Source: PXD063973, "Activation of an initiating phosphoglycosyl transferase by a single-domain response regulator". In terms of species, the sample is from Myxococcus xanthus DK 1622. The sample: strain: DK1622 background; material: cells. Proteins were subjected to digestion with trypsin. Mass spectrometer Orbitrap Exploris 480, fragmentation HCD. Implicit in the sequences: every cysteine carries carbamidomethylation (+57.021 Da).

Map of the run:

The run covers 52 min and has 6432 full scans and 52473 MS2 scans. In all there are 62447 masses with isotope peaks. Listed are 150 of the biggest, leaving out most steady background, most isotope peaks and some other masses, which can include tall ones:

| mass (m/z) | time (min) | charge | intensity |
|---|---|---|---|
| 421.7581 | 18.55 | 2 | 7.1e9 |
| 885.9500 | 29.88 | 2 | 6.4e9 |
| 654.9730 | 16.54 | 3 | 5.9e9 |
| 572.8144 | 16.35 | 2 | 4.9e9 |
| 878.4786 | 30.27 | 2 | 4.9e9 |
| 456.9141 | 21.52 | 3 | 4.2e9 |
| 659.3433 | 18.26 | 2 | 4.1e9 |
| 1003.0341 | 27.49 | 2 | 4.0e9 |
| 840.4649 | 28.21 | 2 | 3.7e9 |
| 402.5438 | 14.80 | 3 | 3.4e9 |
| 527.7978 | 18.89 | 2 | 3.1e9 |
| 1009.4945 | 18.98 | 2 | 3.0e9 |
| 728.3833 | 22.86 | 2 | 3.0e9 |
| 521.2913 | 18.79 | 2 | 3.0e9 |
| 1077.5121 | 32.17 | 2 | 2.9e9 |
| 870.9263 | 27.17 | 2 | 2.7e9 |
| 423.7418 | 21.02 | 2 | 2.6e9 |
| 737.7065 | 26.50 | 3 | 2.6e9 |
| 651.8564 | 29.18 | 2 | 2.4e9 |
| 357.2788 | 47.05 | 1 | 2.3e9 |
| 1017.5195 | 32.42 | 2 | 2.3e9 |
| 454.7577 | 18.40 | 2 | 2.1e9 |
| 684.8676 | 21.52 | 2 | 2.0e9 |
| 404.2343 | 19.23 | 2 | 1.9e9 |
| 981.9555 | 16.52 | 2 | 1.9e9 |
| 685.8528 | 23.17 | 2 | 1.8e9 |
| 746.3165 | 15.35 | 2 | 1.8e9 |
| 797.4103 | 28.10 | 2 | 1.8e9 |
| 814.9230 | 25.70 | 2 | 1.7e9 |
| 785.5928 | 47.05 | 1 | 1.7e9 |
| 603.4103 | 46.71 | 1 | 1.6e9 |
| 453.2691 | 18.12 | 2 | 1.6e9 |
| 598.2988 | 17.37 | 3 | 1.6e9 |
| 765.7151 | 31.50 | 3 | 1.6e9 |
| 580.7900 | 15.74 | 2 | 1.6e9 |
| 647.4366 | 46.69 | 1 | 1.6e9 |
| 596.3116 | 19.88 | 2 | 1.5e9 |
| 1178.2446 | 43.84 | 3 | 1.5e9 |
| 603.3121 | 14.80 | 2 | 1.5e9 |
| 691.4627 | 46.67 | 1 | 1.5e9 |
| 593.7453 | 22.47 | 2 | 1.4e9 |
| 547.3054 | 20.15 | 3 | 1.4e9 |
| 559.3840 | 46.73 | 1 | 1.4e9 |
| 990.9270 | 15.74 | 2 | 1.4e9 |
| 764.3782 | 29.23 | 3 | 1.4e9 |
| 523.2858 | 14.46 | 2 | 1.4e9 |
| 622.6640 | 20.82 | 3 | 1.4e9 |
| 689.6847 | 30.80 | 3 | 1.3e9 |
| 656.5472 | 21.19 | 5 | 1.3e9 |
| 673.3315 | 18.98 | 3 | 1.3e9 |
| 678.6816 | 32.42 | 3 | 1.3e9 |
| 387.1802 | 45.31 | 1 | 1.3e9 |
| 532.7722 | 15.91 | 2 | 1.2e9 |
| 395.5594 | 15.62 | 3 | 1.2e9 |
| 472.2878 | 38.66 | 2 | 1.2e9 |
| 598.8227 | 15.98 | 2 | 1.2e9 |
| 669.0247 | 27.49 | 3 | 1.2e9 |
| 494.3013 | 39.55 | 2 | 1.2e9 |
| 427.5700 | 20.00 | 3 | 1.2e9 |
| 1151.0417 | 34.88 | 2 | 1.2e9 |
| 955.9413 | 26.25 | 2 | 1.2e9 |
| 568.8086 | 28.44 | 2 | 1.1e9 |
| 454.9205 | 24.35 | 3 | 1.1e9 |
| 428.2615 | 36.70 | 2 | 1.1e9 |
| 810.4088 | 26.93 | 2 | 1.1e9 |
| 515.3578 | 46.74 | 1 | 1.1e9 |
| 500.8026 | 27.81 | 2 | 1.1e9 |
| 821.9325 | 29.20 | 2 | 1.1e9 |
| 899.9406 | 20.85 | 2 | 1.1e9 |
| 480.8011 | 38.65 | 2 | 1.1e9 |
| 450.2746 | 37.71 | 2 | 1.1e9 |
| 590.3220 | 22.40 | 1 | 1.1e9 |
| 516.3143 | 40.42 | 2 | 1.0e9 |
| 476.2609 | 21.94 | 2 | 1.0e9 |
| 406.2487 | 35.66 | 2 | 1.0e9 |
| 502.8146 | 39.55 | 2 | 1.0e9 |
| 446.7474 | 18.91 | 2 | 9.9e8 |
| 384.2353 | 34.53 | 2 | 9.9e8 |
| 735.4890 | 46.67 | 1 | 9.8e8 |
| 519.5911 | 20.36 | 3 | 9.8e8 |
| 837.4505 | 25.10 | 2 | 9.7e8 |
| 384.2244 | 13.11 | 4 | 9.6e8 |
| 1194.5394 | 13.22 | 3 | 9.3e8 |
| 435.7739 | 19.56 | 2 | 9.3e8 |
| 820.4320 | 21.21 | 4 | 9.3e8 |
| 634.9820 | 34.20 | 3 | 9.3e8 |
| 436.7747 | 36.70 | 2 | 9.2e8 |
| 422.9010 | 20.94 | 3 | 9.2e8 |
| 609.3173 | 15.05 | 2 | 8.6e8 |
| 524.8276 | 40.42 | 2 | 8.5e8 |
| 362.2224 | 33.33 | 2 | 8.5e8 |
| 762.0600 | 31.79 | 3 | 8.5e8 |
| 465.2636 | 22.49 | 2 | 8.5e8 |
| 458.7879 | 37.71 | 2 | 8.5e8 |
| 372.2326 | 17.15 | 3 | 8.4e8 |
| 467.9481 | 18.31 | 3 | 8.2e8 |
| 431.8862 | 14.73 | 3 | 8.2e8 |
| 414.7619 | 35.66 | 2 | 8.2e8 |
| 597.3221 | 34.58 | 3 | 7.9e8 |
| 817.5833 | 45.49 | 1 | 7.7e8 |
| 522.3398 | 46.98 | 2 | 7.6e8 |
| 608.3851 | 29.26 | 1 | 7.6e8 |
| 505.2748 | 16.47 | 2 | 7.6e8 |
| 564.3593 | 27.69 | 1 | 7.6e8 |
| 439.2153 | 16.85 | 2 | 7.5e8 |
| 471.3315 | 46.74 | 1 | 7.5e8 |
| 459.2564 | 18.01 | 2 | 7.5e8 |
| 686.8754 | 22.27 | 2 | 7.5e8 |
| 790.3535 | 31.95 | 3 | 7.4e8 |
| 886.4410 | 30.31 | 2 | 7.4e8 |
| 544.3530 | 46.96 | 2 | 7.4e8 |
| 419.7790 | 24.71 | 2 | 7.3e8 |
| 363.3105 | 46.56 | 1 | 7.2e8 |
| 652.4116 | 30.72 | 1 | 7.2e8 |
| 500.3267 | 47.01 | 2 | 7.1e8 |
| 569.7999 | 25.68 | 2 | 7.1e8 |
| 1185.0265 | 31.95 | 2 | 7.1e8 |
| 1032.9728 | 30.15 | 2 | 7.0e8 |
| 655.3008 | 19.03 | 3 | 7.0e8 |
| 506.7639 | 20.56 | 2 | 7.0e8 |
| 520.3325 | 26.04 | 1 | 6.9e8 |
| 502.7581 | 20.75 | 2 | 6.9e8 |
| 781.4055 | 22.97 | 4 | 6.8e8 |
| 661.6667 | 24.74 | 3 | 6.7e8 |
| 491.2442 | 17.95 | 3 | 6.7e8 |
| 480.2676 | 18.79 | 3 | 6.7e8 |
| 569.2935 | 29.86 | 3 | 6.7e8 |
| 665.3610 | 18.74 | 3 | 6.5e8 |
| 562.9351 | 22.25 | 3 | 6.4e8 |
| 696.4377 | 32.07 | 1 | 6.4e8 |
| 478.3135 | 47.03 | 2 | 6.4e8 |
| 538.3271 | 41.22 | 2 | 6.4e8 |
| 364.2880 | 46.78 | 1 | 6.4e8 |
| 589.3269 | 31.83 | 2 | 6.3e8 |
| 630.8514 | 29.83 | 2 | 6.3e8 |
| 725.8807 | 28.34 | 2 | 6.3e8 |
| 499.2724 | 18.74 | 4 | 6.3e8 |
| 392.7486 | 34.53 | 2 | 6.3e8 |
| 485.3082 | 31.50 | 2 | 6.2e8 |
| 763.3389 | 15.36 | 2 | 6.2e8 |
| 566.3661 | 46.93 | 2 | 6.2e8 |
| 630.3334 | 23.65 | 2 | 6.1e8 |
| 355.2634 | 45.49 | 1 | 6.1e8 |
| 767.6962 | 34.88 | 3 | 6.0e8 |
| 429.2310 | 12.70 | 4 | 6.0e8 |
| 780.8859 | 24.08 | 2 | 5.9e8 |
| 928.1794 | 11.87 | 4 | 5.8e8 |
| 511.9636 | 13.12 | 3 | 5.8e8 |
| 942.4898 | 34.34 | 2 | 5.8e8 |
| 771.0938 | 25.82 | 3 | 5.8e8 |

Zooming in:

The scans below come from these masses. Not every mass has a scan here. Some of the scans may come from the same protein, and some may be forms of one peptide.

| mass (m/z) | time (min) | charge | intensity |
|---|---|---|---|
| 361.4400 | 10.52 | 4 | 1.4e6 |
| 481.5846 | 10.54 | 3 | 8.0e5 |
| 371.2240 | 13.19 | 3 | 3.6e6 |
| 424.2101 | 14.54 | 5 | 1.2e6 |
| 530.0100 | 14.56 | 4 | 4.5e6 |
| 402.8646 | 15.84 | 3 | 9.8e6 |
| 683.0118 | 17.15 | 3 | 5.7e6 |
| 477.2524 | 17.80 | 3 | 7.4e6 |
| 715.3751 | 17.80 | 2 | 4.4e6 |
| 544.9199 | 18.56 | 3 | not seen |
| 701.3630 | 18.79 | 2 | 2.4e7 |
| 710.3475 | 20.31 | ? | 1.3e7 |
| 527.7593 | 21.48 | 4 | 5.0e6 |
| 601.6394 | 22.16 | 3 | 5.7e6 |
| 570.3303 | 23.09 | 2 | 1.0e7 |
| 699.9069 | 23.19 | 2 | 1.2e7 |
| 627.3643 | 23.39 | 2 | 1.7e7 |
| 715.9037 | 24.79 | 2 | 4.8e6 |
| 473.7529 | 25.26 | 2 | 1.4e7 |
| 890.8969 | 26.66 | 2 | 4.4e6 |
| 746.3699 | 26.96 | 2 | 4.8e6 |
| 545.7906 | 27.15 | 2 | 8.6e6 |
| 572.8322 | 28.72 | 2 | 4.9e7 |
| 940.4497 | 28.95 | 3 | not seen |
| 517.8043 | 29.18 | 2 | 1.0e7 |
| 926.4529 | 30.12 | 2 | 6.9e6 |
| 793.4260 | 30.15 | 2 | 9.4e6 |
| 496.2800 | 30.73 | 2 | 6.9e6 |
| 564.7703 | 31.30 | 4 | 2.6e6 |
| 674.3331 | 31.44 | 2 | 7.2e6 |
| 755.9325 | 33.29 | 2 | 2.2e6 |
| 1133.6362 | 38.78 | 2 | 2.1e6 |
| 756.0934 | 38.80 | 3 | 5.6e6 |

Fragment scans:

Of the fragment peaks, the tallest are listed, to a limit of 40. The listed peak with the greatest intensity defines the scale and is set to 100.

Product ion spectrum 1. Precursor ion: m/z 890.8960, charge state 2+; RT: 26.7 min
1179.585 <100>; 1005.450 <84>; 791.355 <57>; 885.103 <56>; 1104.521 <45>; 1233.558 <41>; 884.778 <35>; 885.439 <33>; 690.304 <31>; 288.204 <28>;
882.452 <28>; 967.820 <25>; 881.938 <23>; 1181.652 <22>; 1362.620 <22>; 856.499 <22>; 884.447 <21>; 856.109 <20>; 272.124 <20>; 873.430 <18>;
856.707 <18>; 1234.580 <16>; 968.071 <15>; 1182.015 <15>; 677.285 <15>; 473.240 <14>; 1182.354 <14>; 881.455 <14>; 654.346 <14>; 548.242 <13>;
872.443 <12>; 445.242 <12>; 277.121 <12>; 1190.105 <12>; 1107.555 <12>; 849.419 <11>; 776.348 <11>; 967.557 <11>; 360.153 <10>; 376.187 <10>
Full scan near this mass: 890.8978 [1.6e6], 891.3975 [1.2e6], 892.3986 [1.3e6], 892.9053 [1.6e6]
What it could be:
1. GVDFEEVDVTGDDDLR (99%)
Explained peaks:
288.204  y2
690.304  y6
791.355  y7
1005.450  y9
1104.521  y10
1233.558  y11
1362.620  y12
272.124  b3
548.242  b5
677.285  b6
776.348  b7

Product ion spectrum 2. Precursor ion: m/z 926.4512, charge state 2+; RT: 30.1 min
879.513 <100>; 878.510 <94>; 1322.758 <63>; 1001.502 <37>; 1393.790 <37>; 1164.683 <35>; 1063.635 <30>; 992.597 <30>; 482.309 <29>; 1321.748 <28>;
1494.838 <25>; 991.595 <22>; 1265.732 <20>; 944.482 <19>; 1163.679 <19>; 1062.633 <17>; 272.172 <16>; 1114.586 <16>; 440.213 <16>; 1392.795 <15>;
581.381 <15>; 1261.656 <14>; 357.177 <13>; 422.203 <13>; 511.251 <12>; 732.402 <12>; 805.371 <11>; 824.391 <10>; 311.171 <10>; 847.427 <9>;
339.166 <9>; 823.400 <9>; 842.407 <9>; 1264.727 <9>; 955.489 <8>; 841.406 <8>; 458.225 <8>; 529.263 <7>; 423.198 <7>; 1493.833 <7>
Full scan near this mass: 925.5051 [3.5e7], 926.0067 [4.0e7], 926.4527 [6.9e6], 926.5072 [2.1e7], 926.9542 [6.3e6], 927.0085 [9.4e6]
What it could be:
1. GSGGAGGFFLGPN[Deamidated]GLGTSAAR (90%)
Explained peaks:
732.402  y8
847.427  y9
944.482  y10
1001.502  y11
1114.586  y12
1261.656  y13

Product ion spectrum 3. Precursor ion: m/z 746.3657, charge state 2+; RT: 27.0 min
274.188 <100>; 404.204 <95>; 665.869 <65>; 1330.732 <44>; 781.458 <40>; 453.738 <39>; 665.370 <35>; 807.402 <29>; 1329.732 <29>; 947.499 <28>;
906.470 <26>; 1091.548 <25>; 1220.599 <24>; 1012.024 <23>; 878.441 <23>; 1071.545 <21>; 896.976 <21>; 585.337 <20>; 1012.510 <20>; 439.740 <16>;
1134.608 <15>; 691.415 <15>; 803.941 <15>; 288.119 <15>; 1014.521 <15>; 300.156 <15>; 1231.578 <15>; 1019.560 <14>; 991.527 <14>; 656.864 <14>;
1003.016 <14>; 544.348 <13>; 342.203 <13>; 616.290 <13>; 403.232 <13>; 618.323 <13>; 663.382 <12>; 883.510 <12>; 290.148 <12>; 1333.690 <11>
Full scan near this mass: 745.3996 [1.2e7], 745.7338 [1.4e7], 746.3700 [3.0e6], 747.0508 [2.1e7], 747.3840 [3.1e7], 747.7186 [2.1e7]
What it could be:
1. LFCGPDALTAVGDR (90%)
Explained peaks:
290.148  y2
618.323  y6
1014.521  y10
1071.545  y11
1231.578  y12
616.290  y12(2+)
Probable second peptide in the scan: VLETGEIYPVGGHTPVPVDVR/3 at m/z 745.40, with y2 274.188, b3 342.203, y5 585.337, y7 781.458, y9 1019.560, y13 1329.732

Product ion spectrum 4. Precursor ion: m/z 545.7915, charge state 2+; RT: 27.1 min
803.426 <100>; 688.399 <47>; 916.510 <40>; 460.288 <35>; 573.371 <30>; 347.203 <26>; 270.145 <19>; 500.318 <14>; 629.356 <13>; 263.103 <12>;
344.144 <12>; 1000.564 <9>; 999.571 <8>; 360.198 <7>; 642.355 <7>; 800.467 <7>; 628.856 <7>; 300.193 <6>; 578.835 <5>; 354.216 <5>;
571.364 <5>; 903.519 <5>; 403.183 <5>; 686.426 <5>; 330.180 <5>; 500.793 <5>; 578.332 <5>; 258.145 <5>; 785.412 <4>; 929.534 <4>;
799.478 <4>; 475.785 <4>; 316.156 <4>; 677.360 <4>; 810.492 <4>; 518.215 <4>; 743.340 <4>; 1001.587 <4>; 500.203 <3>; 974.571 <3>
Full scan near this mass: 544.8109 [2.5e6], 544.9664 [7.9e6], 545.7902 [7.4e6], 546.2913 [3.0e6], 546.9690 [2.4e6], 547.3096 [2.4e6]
What it could be:
1. SSLDDLLTAR (99%)
Explained peaks:
347.203  y3
460.288  y4
573.371  y5
688.399  y6
803.426  y7
916.510  y8
403.183  b4
518.215  b5
330.180  y3-NH3
785.412  y7-H2O
270.145  b3-H2O
500.203  b5-H2O
344.144  LDD internal

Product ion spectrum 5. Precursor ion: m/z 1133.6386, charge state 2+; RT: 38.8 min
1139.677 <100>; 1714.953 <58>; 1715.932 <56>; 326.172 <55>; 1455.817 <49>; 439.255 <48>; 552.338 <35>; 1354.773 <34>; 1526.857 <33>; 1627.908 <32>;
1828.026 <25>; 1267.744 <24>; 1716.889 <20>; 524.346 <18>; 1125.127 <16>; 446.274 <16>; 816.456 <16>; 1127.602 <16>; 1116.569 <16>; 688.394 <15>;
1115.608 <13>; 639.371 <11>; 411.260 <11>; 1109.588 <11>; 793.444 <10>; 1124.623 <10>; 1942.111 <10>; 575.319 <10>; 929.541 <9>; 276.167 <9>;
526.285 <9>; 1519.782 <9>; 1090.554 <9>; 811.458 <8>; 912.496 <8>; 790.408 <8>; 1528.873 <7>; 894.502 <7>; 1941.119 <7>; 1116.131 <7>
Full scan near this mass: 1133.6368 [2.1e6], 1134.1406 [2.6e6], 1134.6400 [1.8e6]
What it could be:
1. PEVLLSTATSQPLLQLEGLTR (99%)
Explained peaks:
276.167  y2
446.274  y4
575.319  y5
688.394  y6
816.456  y7
929.541  y8
1139.677  y10
1267.744  y11
1354.773  y12
1455.817  y13
1526.857  y14
1627.908  y15
1714.953  y16
1828.026  y17
1941.119  y18
326.172  b3
439.255  b4
552.338  b5
639.371  b6
811.458  b8
912.496  b9
1127.602  b11
793.444  b8-H2O
894.502  b9-H2O
1109.588  b11-H2O
411.260  a4
524.346  a5
1124.623  parent-H2O(2+)
1125.127  parent-NH3(2+)
1942.111  y18 13C

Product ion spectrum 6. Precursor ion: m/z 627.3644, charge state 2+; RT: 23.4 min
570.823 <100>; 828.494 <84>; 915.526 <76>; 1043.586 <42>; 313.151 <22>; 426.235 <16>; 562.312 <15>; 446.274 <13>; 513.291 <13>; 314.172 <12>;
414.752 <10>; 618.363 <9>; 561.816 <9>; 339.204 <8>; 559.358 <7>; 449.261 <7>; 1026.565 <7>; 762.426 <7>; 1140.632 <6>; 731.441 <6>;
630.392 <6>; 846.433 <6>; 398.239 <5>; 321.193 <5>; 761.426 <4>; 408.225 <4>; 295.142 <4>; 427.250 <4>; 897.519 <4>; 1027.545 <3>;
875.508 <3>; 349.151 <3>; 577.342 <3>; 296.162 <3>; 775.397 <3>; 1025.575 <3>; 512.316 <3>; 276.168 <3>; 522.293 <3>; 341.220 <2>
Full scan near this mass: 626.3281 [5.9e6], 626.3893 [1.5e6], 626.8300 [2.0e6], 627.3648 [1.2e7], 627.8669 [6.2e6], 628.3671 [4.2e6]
What it could be:
1. LPQSPTALGLTR (99%)
Explained peaks:
276.168  y2
446.274  y4
559.358  y5
630.392  y6
731.441  y7
828.494  y8
414.752  y8(2+)
915.526  y9
1043.586  y10
522.293  y10(2+)
1140.632  y11
570.823  y11(2+)
339.204  b3
426.235  b4
897.519  y9-H2O
449.261  y9-H2O(2+)
1025.575  y10-H2O
1026.565  y10-NH3
513.291  y10-H2O(2+)
561.816  y11-H2O(2+)
562.312  y11-NH3(2+)
321.193  b3-H2O
408.225  b4-H2O
398.239  a4
618.363  parent-H2O(2+)
295.142  PQS-H2O internal
313.151  PQS internal

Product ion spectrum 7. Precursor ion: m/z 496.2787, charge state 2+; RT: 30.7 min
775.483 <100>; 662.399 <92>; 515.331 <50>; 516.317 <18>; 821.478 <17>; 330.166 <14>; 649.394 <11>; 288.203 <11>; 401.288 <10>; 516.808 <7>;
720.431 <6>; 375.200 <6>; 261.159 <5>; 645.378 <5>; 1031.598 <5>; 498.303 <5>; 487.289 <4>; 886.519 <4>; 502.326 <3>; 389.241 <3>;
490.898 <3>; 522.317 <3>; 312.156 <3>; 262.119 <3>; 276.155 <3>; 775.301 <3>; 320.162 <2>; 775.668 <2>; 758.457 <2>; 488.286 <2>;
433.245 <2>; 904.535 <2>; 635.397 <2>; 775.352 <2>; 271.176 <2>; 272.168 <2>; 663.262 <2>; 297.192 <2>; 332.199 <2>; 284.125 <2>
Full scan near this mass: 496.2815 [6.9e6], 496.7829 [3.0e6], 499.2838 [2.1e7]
What it could be:
1. SELFNLIR (90%)
Explained peaks:
288.203  y2
401.288  y3
515.331  y4
662.399  y5
775.483  y6
330.166  b3
271.176  y2-NH3
498.303  y4-NH3
645.378  y5-NH3
758.457  y6-NH3
886.519  y7-H2O
312.156  b3-H2O
261.159  LF internal
262.119  FN internal
375.200  LFN internal
488.286  LFNL internal
Probable second peptide in the scan: GITAFLLEK/2 at m/z 496.29, with y2 276.155, y3 389.241, y4 502.326, y5 649.394, y6 720.431, y7 821.478

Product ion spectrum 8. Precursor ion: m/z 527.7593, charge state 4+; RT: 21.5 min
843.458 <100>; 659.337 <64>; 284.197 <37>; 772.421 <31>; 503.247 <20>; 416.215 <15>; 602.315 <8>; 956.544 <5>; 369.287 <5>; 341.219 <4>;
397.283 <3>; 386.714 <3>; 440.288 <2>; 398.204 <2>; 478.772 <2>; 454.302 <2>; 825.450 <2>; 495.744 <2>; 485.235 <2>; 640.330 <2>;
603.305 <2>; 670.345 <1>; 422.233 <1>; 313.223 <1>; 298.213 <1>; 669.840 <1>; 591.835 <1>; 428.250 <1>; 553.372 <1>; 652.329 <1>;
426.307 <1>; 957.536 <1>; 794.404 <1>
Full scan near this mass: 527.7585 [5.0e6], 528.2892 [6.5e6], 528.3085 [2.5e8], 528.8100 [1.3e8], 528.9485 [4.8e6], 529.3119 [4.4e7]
What it could be:
1. KGVDFEEVDVTGDDDLRAK (60%)
2. other (40%)
Explained peaks:
495.744  y9(2+)
652.329  y12(2+)
Probable second peptide in the scan: VIALGVSPDGK/2 at m/z 528.31, with b3 284.197, b4 397.283, y4 416.215, b5 454.302, y5 503.247, b6 553.372, y6 602.315, y7 659.337, y8 772.421, y9 843.458, y10 956.544

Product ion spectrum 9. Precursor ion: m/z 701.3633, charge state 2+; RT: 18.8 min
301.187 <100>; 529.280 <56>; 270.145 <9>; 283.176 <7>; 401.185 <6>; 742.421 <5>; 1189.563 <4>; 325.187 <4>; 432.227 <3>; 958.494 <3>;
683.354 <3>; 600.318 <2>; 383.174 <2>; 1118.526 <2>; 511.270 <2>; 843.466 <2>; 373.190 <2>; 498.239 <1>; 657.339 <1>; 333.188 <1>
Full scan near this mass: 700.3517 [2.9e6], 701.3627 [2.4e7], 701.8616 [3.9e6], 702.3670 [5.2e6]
What it could be:
1. LVACDTPQALASR (90%)
Explained peaks:
333.188  y3
742.421  y7
843.466  y8
958.494  y9
1118.526  y10
1189.563  y11

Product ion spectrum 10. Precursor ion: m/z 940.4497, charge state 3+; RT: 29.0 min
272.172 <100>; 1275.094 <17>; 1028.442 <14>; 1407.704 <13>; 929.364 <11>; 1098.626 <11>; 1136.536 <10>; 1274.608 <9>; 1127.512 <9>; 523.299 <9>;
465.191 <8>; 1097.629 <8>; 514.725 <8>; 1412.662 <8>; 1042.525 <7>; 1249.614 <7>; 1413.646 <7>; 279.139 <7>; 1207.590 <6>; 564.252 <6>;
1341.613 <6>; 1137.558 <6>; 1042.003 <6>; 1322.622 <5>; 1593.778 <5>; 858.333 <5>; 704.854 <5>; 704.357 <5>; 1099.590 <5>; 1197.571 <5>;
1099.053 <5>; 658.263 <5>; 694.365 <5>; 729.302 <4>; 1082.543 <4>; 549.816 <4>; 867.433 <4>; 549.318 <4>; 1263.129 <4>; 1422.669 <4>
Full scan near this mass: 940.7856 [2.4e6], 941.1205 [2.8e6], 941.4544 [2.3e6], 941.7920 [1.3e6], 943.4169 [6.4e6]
What it could be:
1. YGHDNAAEAVVVDAPLDTTWAHVDPR (99%)
Explained peaks:
272.172  y2
694.365  y6
1082.543  y9
1197.571  y10
1407.704  y12
704.357  y12(2+)
1593.778  y14
658.263  b6
729.302  b7
858.333  b8
929.364  b9
465.191  b9(2+)
1028.442  b10
514.725  b10(2+)
1127.512  b11
564.252  b11(2+)
1341.613  b13
1412.662  b14
1274.608  b24(2+)
704.854  y12(2+) 13C

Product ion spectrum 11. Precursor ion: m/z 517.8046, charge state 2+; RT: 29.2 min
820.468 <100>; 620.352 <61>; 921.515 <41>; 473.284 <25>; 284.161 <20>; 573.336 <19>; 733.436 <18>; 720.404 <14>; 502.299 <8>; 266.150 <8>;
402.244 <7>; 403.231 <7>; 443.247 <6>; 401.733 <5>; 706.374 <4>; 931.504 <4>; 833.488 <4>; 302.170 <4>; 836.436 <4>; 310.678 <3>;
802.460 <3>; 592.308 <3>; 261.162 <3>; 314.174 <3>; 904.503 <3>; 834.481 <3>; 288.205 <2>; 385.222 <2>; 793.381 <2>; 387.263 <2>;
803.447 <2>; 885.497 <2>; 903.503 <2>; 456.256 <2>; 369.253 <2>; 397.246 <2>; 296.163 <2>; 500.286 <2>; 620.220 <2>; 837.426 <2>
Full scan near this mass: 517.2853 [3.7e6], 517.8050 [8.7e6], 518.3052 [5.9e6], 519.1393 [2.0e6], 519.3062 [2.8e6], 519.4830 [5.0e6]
What it could be:
1. ITSLFANLR (99%)
Explained peaks:
288.205  y2
402.244  y3
473.284  y4
620.352  y5
310.678  y5(2+)
733.436  y6
820.468  y7
921.515  y8
302.170  b3
385.222  y3-NH3
456.256  y4-NH3
802.460  y7-H2O
803.447  y7-NH3
401.733  y7-H2O(2+)
903.503  y8-H2O
284.161  b3-H2O
397.246  b4-H2O
261.162  LF internal

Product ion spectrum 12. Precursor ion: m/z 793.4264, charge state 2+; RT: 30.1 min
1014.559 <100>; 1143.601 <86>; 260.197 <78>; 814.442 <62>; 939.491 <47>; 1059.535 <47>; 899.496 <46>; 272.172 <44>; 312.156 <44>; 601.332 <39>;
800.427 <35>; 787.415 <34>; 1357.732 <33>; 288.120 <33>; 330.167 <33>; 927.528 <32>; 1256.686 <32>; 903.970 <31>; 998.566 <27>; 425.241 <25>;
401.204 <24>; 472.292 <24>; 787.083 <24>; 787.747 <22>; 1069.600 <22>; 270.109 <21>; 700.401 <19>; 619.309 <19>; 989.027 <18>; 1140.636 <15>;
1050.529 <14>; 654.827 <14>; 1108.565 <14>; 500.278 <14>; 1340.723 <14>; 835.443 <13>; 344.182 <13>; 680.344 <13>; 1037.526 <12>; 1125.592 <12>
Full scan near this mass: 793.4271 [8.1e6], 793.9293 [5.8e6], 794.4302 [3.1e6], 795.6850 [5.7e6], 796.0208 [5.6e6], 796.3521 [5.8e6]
What it could be:
1. EVTLESLNVESLPR (99%)
Explained peaks:
272.172  y2
472.292  y4
601.332  y5
700.401  y6
814.442  y7
927.528  y8
1014.559  y9
1143.601  y10
1256.686  y11
1357.732  y12
330.167  b3
1125.592  y10-H2O
312.156  b3-H2O
425.241  b4-H2O
344.182  TLE internal

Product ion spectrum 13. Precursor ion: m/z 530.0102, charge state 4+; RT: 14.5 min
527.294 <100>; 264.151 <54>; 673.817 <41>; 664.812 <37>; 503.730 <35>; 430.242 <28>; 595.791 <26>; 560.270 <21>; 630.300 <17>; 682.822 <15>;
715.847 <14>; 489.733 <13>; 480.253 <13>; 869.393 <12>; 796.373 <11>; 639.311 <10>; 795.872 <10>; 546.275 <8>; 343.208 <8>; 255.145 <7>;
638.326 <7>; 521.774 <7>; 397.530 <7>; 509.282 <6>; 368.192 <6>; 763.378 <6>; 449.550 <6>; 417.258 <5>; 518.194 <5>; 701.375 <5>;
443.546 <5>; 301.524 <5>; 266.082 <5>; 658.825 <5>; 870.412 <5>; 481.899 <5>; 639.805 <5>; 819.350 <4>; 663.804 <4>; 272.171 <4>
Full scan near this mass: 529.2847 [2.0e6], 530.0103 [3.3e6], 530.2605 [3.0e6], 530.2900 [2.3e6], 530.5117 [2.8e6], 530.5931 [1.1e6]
What it could be:
1. MRDDTHLHIASSPEPSAPR (99%)
Explained peaks:
272.171  y2
343.208  y3
430.242  y4
527.294  y5
264.151  y5(2+)
869.393  b7
503.730  b8(2+)
560.270  b9(2+)
595.791  b10(2+)
397.530  b10(3+)
639.311  b11(2+)
682.822  b12(2+)
795.872  b14(2+)
255.145  y2-NH3
509.282  y5-H2O
638.326  y6-H2O
368.192  y7-H2O(2+)
630.300  b11-H2O(2+)
673.817  b12-H2O(2+)
796.373  b14(2+) 13C

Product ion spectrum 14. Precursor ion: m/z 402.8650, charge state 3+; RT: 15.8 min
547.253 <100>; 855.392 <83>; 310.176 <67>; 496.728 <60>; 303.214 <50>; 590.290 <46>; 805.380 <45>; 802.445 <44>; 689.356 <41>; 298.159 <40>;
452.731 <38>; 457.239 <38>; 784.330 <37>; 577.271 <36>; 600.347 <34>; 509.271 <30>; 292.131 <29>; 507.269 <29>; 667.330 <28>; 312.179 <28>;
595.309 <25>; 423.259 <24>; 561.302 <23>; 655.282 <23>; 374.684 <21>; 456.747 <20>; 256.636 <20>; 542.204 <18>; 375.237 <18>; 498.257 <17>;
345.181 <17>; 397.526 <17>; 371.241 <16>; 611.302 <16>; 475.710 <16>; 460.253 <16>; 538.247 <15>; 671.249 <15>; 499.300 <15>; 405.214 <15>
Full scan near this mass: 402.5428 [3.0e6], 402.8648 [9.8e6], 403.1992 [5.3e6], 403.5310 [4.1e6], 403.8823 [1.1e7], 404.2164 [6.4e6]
What it could be:
1. ITHGMDELYK (99%)
Explained peaks:
310.176  y2
423.259  y3
667.330  y5
855.392  y7
496.728  y8(2+)
547.253  y9(2+)
655.282  b6
784.330  b7
538.247  y9-H2O(2+)

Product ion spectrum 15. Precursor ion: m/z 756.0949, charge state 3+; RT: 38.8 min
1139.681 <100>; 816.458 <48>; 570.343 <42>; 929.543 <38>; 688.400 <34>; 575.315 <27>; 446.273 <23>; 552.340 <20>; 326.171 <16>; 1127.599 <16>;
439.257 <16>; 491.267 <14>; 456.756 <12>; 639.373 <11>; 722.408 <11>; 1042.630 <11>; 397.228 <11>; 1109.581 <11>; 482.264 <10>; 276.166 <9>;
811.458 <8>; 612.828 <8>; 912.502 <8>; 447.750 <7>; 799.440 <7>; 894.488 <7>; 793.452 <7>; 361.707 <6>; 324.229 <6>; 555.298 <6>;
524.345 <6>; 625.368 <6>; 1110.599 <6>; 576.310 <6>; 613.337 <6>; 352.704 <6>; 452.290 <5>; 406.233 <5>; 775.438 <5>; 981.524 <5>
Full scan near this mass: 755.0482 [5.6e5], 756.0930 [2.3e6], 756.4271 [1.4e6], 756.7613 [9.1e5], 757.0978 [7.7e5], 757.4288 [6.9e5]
Same neutral mass as scan 5, at another charge and at about the same time. Shared peaks include scan 5's b11, y2, y4, y5, y6, y7, y8 and y10.
What it could be:
1. PEVLLSTATSQPLLQLEGLTR (99%)
Explained peaks:
276.166  y2
446.273  y4
575.315  y5
688.400  y6
816.458  y7
929.543  y8
1042.630  y9
1139.681  y10
570.343  y10(2+)
326.171  b3
439.257  b4
552.340  b5
639.373  b6
811.458  b8
912.502  b9
1127.599  b11
625.368  y11-H2O(2+)
722.408  b7-H2O
793.452  b8-H2O
894.488  b9-H2O
981.524  b10-H2O
1109.581  b11-H2O
524.345  a5
324.229  PLL internal
452.290  QPLL internal

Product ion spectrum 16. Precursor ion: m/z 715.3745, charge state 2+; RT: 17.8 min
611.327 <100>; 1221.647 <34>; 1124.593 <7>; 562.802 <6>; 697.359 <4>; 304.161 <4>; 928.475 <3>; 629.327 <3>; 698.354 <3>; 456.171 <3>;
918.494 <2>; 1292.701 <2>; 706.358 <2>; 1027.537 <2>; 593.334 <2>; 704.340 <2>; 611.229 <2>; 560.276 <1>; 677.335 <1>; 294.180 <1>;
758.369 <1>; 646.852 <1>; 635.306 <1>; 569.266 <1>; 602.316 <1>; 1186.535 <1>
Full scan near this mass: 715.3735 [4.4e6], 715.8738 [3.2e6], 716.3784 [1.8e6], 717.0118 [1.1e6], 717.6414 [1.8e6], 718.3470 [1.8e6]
What it could be:
1. HAPPVGLEPVEER (99%)
Explained peaks:
304.161  y2
629.327  y5
758.369  y6
928.475  y8
1027.537  y9
1124.593  y10
562.802  y10(2+)
1221.647  y11
611.327  y11(2+)
1292.701  y12
646.852  y12(2+)
602.316  y11-H2O(2+)
294.180  PPV internal
593.334  PPVGLE internal

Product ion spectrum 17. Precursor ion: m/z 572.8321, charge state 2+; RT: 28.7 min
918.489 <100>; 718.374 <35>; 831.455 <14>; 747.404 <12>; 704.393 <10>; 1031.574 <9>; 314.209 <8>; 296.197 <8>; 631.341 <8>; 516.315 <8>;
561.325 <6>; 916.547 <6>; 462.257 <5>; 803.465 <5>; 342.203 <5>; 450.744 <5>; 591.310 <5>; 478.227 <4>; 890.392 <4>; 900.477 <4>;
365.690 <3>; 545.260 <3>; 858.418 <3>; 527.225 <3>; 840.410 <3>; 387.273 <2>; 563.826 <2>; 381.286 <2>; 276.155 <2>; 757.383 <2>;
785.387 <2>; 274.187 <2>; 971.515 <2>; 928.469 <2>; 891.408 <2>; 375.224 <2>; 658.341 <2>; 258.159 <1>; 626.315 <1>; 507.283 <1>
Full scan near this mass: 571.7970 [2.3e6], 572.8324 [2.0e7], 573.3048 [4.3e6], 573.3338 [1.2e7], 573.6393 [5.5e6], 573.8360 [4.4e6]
What it could be:
1. LLSLSDELVR (50%)
2. LLSISDELVR (50%)
Explained peaks (top candidate):
274.187  y2
387.273  y3
516.315  y4
631.341  y5
718.374  y6
831.455  y7
918.489  y8
1031.574  y9
314.209  b3
900.477  y8-H2O
450.744  y8-H2O(2+)
507.283  y9-H2O(2+)
296.197  b3-H2O
563.826  parent-H2O(2+)
342.203  ELV internal
Probable second peptide in the scan: DVVKEGETIWVSVEK/3 at m/z 573.31, with y2 276.155, y3 375.224, y4 462.257, y5 561.325, y6 747.404, b8 858.418

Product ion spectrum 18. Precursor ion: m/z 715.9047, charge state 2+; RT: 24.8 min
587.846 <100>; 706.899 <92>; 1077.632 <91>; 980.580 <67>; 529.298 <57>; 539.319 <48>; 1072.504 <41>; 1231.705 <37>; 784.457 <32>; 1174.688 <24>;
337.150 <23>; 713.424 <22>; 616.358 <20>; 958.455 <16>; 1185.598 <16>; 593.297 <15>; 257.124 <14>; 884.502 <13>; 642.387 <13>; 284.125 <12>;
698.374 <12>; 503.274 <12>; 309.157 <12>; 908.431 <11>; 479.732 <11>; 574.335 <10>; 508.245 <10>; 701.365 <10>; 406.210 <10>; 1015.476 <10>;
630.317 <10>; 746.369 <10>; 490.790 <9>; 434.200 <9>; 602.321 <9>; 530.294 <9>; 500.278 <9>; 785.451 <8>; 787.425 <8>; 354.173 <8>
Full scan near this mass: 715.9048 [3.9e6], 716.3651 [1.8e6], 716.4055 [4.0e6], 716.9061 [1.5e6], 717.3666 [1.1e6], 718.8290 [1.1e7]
What it could be:
1. QAGPPPVAAIPDAVK (99%)
Explained peaks:
529.298  y5
642.387  y6
713.424  y7
784.457  y8
980.580  y10
490.790  y10(2+)
1077.632  y11
539.319  y11(2+)
1174.688  y12
587.846  y12(2+)
1231.705  y13
616.358  y13(2+)
257.124  b3
337.150  b4-NH3
434.200  b5-NH3
701.365  b8-NH3
884.502  b10-H2O
706.899  parent-H2O(2+)
284.125  PDA internal

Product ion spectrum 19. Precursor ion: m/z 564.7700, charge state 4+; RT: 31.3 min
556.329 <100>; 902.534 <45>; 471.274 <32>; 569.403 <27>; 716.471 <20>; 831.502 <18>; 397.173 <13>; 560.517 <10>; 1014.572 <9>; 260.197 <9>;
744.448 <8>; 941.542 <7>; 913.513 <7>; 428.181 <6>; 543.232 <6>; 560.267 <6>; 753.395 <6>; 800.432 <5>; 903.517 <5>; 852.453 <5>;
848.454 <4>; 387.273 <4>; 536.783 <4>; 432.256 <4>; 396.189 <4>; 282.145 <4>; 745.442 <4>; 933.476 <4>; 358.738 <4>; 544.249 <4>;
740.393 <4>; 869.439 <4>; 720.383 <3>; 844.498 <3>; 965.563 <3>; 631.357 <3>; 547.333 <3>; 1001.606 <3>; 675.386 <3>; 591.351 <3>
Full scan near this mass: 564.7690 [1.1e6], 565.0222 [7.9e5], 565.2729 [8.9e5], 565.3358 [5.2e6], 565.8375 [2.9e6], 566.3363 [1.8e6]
What it could be: unassigned
A peptide near this m/z would explain some peaks: QVADFPLVLK/2 at m/z 565.34, with y2 260.197, y5 569.403, y6 716.471, y7 831.502, y8 902.534, y9 1001.606

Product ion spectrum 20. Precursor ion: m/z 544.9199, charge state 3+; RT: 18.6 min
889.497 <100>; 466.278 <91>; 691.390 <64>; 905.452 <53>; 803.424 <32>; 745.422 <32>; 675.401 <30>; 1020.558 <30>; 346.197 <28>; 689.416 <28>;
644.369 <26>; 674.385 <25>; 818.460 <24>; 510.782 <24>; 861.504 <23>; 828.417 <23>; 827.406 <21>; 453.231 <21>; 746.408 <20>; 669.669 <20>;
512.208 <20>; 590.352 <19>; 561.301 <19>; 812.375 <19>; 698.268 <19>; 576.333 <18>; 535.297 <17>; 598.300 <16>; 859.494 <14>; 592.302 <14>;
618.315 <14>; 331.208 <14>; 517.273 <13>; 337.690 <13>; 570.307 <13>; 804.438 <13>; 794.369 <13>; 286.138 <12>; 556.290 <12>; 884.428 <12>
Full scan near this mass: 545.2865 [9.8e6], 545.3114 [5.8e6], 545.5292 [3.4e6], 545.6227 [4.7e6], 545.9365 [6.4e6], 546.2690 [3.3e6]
What it could be: not identified

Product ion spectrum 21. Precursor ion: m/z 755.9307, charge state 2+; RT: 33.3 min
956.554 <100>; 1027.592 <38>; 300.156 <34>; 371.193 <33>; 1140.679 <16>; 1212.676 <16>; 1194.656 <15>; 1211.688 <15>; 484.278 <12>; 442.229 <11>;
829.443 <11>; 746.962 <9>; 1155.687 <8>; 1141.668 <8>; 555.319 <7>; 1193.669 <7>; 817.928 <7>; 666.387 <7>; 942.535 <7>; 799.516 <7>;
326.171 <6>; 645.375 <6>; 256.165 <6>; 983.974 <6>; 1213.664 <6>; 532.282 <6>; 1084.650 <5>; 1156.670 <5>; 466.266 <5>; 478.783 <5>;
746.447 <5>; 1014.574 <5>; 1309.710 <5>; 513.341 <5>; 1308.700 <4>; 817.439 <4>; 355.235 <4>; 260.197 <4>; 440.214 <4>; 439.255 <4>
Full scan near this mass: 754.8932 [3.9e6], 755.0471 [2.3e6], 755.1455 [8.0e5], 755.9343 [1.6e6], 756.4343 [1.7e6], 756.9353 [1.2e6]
What it could be:
1. DALALAPTLLSAQAR (90%)
Explained peaks:
532.282  y5
645.375  y6
956.554  y9
478.783  y9(2+)
1027.592  y10
1140.679  y11
300.156  b3
371.193  b4
484.278  b5
555.319  b6
466.266  b5-H2O
256.165  ALA internal

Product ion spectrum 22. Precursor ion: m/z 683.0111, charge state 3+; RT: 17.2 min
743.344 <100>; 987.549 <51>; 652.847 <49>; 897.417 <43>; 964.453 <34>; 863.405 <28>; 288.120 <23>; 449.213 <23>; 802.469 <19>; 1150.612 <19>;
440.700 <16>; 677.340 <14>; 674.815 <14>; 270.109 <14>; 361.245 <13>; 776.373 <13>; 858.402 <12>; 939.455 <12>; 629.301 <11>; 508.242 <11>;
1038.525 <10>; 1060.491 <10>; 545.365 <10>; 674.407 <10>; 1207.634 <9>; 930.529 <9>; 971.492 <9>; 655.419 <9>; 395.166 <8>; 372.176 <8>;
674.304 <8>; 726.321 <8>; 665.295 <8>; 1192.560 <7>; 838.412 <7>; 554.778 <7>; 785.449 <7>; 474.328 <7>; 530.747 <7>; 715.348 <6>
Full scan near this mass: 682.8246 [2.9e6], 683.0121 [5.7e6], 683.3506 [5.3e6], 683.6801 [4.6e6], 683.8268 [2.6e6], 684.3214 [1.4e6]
What it could be:
1. TRQDAGNPGYGQQEALLTK (99%)
Explained peaks:
361.245  y3
474.328  y4
545.365  y5
674.407  y6
802.469  y7
930.529  y8
987.549  y9
1150.612  y10
1207.634  y11
652.847  y12(2+)
629.301  b6
743.344  b7
372.176  b7(2+)
897.417  b9
449.213  b9(2+)
1060.491  b10
530.747  b10(2+)
785.449  y7-NH3
726.321  b7-NH3
440.700  b9-NH3(2+)
715.348  a7
677.340  parent-NH3(3+)

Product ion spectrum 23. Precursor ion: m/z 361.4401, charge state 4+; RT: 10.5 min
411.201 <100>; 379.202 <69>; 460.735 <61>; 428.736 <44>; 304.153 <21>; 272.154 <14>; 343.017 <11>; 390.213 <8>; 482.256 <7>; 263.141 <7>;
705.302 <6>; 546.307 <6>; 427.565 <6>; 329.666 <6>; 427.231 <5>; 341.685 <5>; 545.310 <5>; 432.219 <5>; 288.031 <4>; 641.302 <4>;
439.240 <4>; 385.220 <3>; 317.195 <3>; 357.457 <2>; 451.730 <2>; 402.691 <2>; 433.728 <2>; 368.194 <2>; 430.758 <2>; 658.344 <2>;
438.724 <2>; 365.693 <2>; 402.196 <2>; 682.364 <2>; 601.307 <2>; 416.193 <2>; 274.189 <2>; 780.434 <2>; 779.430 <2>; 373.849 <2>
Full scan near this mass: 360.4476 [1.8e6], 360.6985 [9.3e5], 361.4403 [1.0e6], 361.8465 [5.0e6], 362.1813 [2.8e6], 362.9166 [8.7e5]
What it could be:
1. YSTKPSPHLDAAR (90%)
Explained peaks:
317.195  y3
432.219  y4
545.310  y5
682.364  y6
341.685  y6(2+)
390.213  y7(2+)
433.728  y8(2+)
482.256  y9(2+)
546.307  y10(2+)
427.231  y12(3+)
427.565  y12(3+) 13C

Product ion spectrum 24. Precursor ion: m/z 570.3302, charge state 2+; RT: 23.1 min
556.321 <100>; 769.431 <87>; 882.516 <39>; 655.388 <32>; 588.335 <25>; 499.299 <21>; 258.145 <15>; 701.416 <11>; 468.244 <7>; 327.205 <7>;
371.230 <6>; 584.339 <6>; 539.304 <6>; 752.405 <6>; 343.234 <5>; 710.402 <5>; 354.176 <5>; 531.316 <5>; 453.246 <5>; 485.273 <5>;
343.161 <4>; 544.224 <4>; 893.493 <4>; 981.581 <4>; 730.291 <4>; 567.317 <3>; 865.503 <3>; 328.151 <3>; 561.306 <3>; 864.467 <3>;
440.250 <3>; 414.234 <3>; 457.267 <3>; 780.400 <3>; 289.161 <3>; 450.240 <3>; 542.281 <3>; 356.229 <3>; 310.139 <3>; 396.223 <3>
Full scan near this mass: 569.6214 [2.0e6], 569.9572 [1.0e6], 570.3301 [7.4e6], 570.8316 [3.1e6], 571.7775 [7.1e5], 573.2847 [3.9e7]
What it could be:
1. ASVINVGPLNR (99%)
Explained peaks:
289.161  y2
499.299  y4
556.321  y5
655.388  y6
769.431  y7
882.516  y8
981.581  y9
258.145  b3
371.230  b4
485.273  b5
584.339  b6
752.405  y7-NH3
468.244  b5-NH3
567.317  b6-NH3
343.234  a4
327.205  VIN internal
414.234  SVIN internal

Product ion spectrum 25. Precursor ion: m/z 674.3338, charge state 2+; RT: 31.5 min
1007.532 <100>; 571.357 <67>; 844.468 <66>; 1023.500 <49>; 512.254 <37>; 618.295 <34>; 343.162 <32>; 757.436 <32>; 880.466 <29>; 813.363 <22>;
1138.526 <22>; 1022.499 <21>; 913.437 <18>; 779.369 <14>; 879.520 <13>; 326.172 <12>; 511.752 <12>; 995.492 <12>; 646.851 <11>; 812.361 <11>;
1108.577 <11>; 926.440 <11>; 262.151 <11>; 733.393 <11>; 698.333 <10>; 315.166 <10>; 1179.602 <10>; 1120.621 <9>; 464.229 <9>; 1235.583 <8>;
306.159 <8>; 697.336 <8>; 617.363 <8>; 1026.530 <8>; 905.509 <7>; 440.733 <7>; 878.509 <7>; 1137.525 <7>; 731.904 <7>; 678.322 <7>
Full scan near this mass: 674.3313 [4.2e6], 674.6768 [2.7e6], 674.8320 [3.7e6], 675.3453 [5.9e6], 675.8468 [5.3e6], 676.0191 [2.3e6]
What it could be:
1. IPDPIDYVEMR (90%)
Explained peaks:
306.159  y2
697.336  y5
812.361  y6
1022.499  y8
511.752  y8(2+)
1137.525  y9
326.172  b3

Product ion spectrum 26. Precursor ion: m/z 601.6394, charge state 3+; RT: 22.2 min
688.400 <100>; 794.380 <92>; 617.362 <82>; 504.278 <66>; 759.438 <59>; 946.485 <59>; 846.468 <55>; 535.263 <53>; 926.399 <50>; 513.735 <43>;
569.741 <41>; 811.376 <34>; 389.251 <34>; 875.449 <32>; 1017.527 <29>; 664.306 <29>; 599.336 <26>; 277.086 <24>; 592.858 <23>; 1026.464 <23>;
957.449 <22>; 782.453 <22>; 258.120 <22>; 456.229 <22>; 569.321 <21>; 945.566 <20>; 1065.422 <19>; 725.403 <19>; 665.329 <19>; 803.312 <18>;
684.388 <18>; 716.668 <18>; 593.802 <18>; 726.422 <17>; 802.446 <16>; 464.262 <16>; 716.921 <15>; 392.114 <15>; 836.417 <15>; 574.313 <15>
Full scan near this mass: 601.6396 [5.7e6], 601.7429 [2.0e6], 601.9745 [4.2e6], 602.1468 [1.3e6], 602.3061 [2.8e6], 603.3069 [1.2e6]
What it could be:
1. ALAHASGGEYSAALDTLR (99%)
Explained peaks:
389.251  y3
504.278  y4
617.362  y5
688.400  y6
759.438  y7
846.468  y8
464.262  b5
794.380  b9
957.449  b10
1026.464  b11-H2O
513.735  b11-H2O(2+)
Probable second peptide in the scan: M[Oxidation]EDFESSWR/2 at m/z 601.74, with b2 277.086, b3 392.114, y4 535.263, y5 664.306, y6 811.376, y7 926.399

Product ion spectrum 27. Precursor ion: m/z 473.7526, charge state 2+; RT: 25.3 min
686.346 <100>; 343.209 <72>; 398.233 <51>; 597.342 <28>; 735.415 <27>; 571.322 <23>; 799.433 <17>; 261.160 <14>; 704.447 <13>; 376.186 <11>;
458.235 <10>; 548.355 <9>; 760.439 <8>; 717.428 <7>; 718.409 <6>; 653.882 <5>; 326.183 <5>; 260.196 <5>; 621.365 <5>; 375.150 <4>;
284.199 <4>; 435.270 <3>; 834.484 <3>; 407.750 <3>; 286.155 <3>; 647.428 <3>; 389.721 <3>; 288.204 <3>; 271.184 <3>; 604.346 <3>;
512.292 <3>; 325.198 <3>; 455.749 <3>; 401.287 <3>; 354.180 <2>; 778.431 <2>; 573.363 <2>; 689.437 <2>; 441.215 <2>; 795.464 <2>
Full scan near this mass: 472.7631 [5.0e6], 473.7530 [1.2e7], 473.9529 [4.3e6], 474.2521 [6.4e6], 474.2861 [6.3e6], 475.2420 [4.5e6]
What it could be:
1. FLDLDPAR (99%)
Explained peaks:
343.209  y3
458.235  y4
571.322  y5
686.346  y6
799.433  y7
261.160  b2
376.186  b3
325.198  y3-H2O
326.183  y3-NH3

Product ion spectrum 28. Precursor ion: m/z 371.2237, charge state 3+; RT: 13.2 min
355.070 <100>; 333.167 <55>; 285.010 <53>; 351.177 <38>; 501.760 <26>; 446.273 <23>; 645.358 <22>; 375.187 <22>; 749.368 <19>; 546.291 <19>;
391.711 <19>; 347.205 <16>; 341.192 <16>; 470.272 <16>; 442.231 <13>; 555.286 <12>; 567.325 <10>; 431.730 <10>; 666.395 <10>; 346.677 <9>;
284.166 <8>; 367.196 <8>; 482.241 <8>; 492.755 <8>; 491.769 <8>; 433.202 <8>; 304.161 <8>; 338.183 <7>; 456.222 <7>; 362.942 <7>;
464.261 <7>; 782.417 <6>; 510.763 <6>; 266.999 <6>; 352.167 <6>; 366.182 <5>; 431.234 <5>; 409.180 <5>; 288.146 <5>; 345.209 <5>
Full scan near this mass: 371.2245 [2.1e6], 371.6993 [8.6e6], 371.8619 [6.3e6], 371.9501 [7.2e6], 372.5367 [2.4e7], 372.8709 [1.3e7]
What it could be:
1. LRAEPVVTAR (90%)
Explained peaks:
347.205  y3
446.273  y4
470.272  b4
567.325  b5
284.166  b5(2+)
666.395  b6
Probable second peptide in the scan: MVTHVIEER/3 at m/z 371.86, with y2 304.161, y3 433.202, y4 546.291, y5 645.358, y6 782.417

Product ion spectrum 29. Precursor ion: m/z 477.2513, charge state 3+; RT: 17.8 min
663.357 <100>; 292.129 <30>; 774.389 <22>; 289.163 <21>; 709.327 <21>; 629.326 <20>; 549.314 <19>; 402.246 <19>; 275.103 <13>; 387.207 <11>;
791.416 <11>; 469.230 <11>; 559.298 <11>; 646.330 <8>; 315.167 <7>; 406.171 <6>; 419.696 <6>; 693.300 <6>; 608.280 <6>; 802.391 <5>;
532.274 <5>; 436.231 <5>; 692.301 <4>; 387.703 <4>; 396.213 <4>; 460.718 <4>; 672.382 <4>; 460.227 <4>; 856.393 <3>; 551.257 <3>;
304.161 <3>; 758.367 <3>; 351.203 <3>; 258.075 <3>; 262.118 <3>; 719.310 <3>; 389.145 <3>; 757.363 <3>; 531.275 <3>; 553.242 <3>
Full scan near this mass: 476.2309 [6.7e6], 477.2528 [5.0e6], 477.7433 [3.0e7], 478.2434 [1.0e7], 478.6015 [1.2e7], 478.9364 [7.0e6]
Same neutral mass as scan 16, in a different charge state and at about the same time. The peaks in common include that scan's y2, y5 and y6.
What it could be:
1. HAPPVGLEPVEER (90%)
Explained peaks:
304.161  y2
532.274  y4
629.326  y5
315.167  y5(2+)
758.367  y6
436.231  y7(2+)
559.298  b6
672.382  b7
Probable second peptide in the scan: YQNFIGGR/2 at m/z 477.74, with y3 289.163, b2 292.129, y4 402.246, b3 406.171, y5 549.314, b4 553.242, y6 663.357, y7 791.416

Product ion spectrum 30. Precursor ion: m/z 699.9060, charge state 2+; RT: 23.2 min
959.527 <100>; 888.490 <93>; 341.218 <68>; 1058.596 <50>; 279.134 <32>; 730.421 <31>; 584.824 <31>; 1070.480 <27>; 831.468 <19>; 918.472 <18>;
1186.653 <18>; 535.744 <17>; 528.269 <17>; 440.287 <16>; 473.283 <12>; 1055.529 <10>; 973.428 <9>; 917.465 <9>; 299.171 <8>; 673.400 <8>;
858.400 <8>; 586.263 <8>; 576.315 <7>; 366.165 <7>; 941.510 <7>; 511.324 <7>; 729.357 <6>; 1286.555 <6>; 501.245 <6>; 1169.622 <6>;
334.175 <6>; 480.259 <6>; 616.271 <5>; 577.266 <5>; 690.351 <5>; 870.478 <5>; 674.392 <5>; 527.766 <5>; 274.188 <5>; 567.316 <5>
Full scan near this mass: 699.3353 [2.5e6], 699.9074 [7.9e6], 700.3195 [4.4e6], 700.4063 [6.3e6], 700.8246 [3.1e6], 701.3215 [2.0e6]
What it could be:
1. LVQVAGTGSLGQIR (99%)
Explained peaks:
473.283  y4
673.400  y6
730.421  y7
831.468  y8
888.490  y9
959.527  y10
1058.596  y11
1186.653  y12
341.218  b3
440.287  b4
511.324  b5
870.478  y9-H2O
941.510  y10-H2O
1169.622  y12-NH3
584.824  y12-H2O(2+)
299.171  QVA internal

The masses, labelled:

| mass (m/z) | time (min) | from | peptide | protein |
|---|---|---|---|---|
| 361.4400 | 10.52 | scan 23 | YSTKPSPHLDAAR | Terpene synthase (Q1CYZ7) |
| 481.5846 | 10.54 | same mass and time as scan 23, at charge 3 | YSTKPSPHLDAAR | Terpene synthase (Q1CYZ7) |
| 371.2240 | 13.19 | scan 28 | LRAEPVVTAR | Methyltransferase type 12 domain-containing protein (Q1D3I5) |
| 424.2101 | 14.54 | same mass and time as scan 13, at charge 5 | MRDDTHLHIASSPEPSAPR | Methyltransferase type 12 domain-containing protein (Q1D3I5) |
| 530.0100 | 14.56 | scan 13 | MRDDTHLHIASSPEPSAPR | Methyltransferase type 12 domain-containing protein (Q1D3I5) |
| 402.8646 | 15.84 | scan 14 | ITHGMDELYK | GFP |
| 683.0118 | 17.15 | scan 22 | TRQDAGNPGYGQQEALLTK | Methyltransferase type 12 domain-containing protein (Q1D3I5) |
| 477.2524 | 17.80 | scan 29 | HAPPVGLEPVEER | Methyltransferase type 12 domain-containing protein (Q1D3I5) |
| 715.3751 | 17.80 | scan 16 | HAPPVGLEPVEER | Methyltransferase type 12 domain-containing protein (Q1D3I5) |
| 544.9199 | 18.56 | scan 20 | unknown | - |
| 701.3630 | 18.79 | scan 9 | LVACDTPQALASR | Daunorubicin resistance ABC transporter, ATP-binding subunit (Q1D1K5) |
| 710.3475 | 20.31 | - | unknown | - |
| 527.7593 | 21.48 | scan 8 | KGVDFEEVDVTGDDDLRAK (uncertain) | Glutaredoxin (Q1D2S0), if the peptide is right |
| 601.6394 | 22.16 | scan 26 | ALAHASGGEYSAALDTLR | Adventurous gliding motility protein (Q1D897) |
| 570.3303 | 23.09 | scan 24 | ASVINVGPLNR | Methyltransferase type 12 domain-containing protein (Q1D3I5) |
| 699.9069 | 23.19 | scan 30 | LVQVAGTGSLGQIR | Methyltransferase type 12 domain-containing protein (Q1D3I5) |
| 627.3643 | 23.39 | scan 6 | LPQSPTALGLTR | Terpene synthase (Q1CYZ7) |
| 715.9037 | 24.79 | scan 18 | QAGPPPVAAIPDAVK | Adventurous gliding motility protein (Q1D897) |
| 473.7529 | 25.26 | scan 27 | FLDLDPAR | Terpene synthase (Q1CYZ7) |
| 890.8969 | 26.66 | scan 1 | GVDFEEVDVTGDDDLR | Glutaredoxin (Q1D2S0) |
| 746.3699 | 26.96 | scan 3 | LFCGPDALTAVGDR | Methyltransferase type 12 domain-containing protein (Q1D3I5) |
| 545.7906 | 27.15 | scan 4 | SSLDDLLTAR | Daunorubicin resistance ABC transporter, ATP-binding subunit (Q1D1K5) |
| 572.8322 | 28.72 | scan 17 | LLSLSDELVR (I or L uncertain) | Methyltransferase type 12 domain-containing protein (Q1D3I5) |
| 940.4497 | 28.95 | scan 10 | YGHDNAAEAVVVDAPLDTTWAHVDPR | Methyltransferase type 12 domain-containing protein (Q1D3I5) |
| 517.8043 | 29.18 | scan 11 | ITSLFANLR | Terpene synthase (Q1CYZ7) |
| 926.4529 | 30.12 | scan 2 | GSGGAGGFFLGPN[Deamidated]GLGTSAAR | Terpene synthase (Q1CYZ7) |
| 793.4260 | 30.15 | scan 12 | EVTLESLNVESLPR | Methyltransferase type 12 domain-containing protein (Q1D3I5) |
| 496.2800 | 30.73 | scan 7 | SELFNLIR | Methyltransferase type 12 domain-containing protein (Q1D3I5) |
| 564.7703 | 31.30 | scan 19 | unknown | - |
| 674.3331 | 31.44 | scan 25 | IPDPIDYVEMR | Terpene synthase (Q1CYZ7) |
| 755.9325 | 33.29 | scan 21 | DALALAPTLLSAQAR | Adventurous gliding motility protein (Q1D897) |
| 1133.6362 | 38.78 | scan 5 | PEVLLSTATSQPLLQLEGLTR | Daunorubicin resistance ABC transporter, ATP-binding subunit (Q1D1K5) |
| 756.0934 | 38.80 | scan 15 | PEVLLSTATSQPLLQLEGLTR | Daunorubicin resistance ABC transporter, ATP-binding subunit (Q1D1K5) |

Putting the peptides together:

- Scans 2, 6, 11, 23, 25 and 27: 6 peptides of Terpene synthase (MXAN_6247, Q1CYZ7). These scans cover residues 341-373, 397-409, 562-572, 643-650 and 744-752 of its 755 residues.
- Scans 3, 7, 10, 12, 13, 16, 17, 22, 24, 28, 29 and 30: 11 peptides of Methyltransferase type 12 domain-containing protein (MXAN_4620, Q1D3I5). These scans cover residues 41-59, 86-104, 156-182, 294-307, 350-369, 379-404, 605-623 and 669-682 of its 724 residues.
- Scans 4, 5, 9 and 15: 3 peptides of Daunorubicin resistance ABC transporter, ATP-binding subunit (MXAN_5317, Q1D1K5). These scans cover residues 2-22, 96-105 and 223-235 of its 330 residues.
- Scans 18, 21 and 26: 3 peptides of Adventurous gliding motility protein (MXAN_2915, Q1D897). These scans cover residues 341-355, 529-546 and 893-907 of its 946 residues.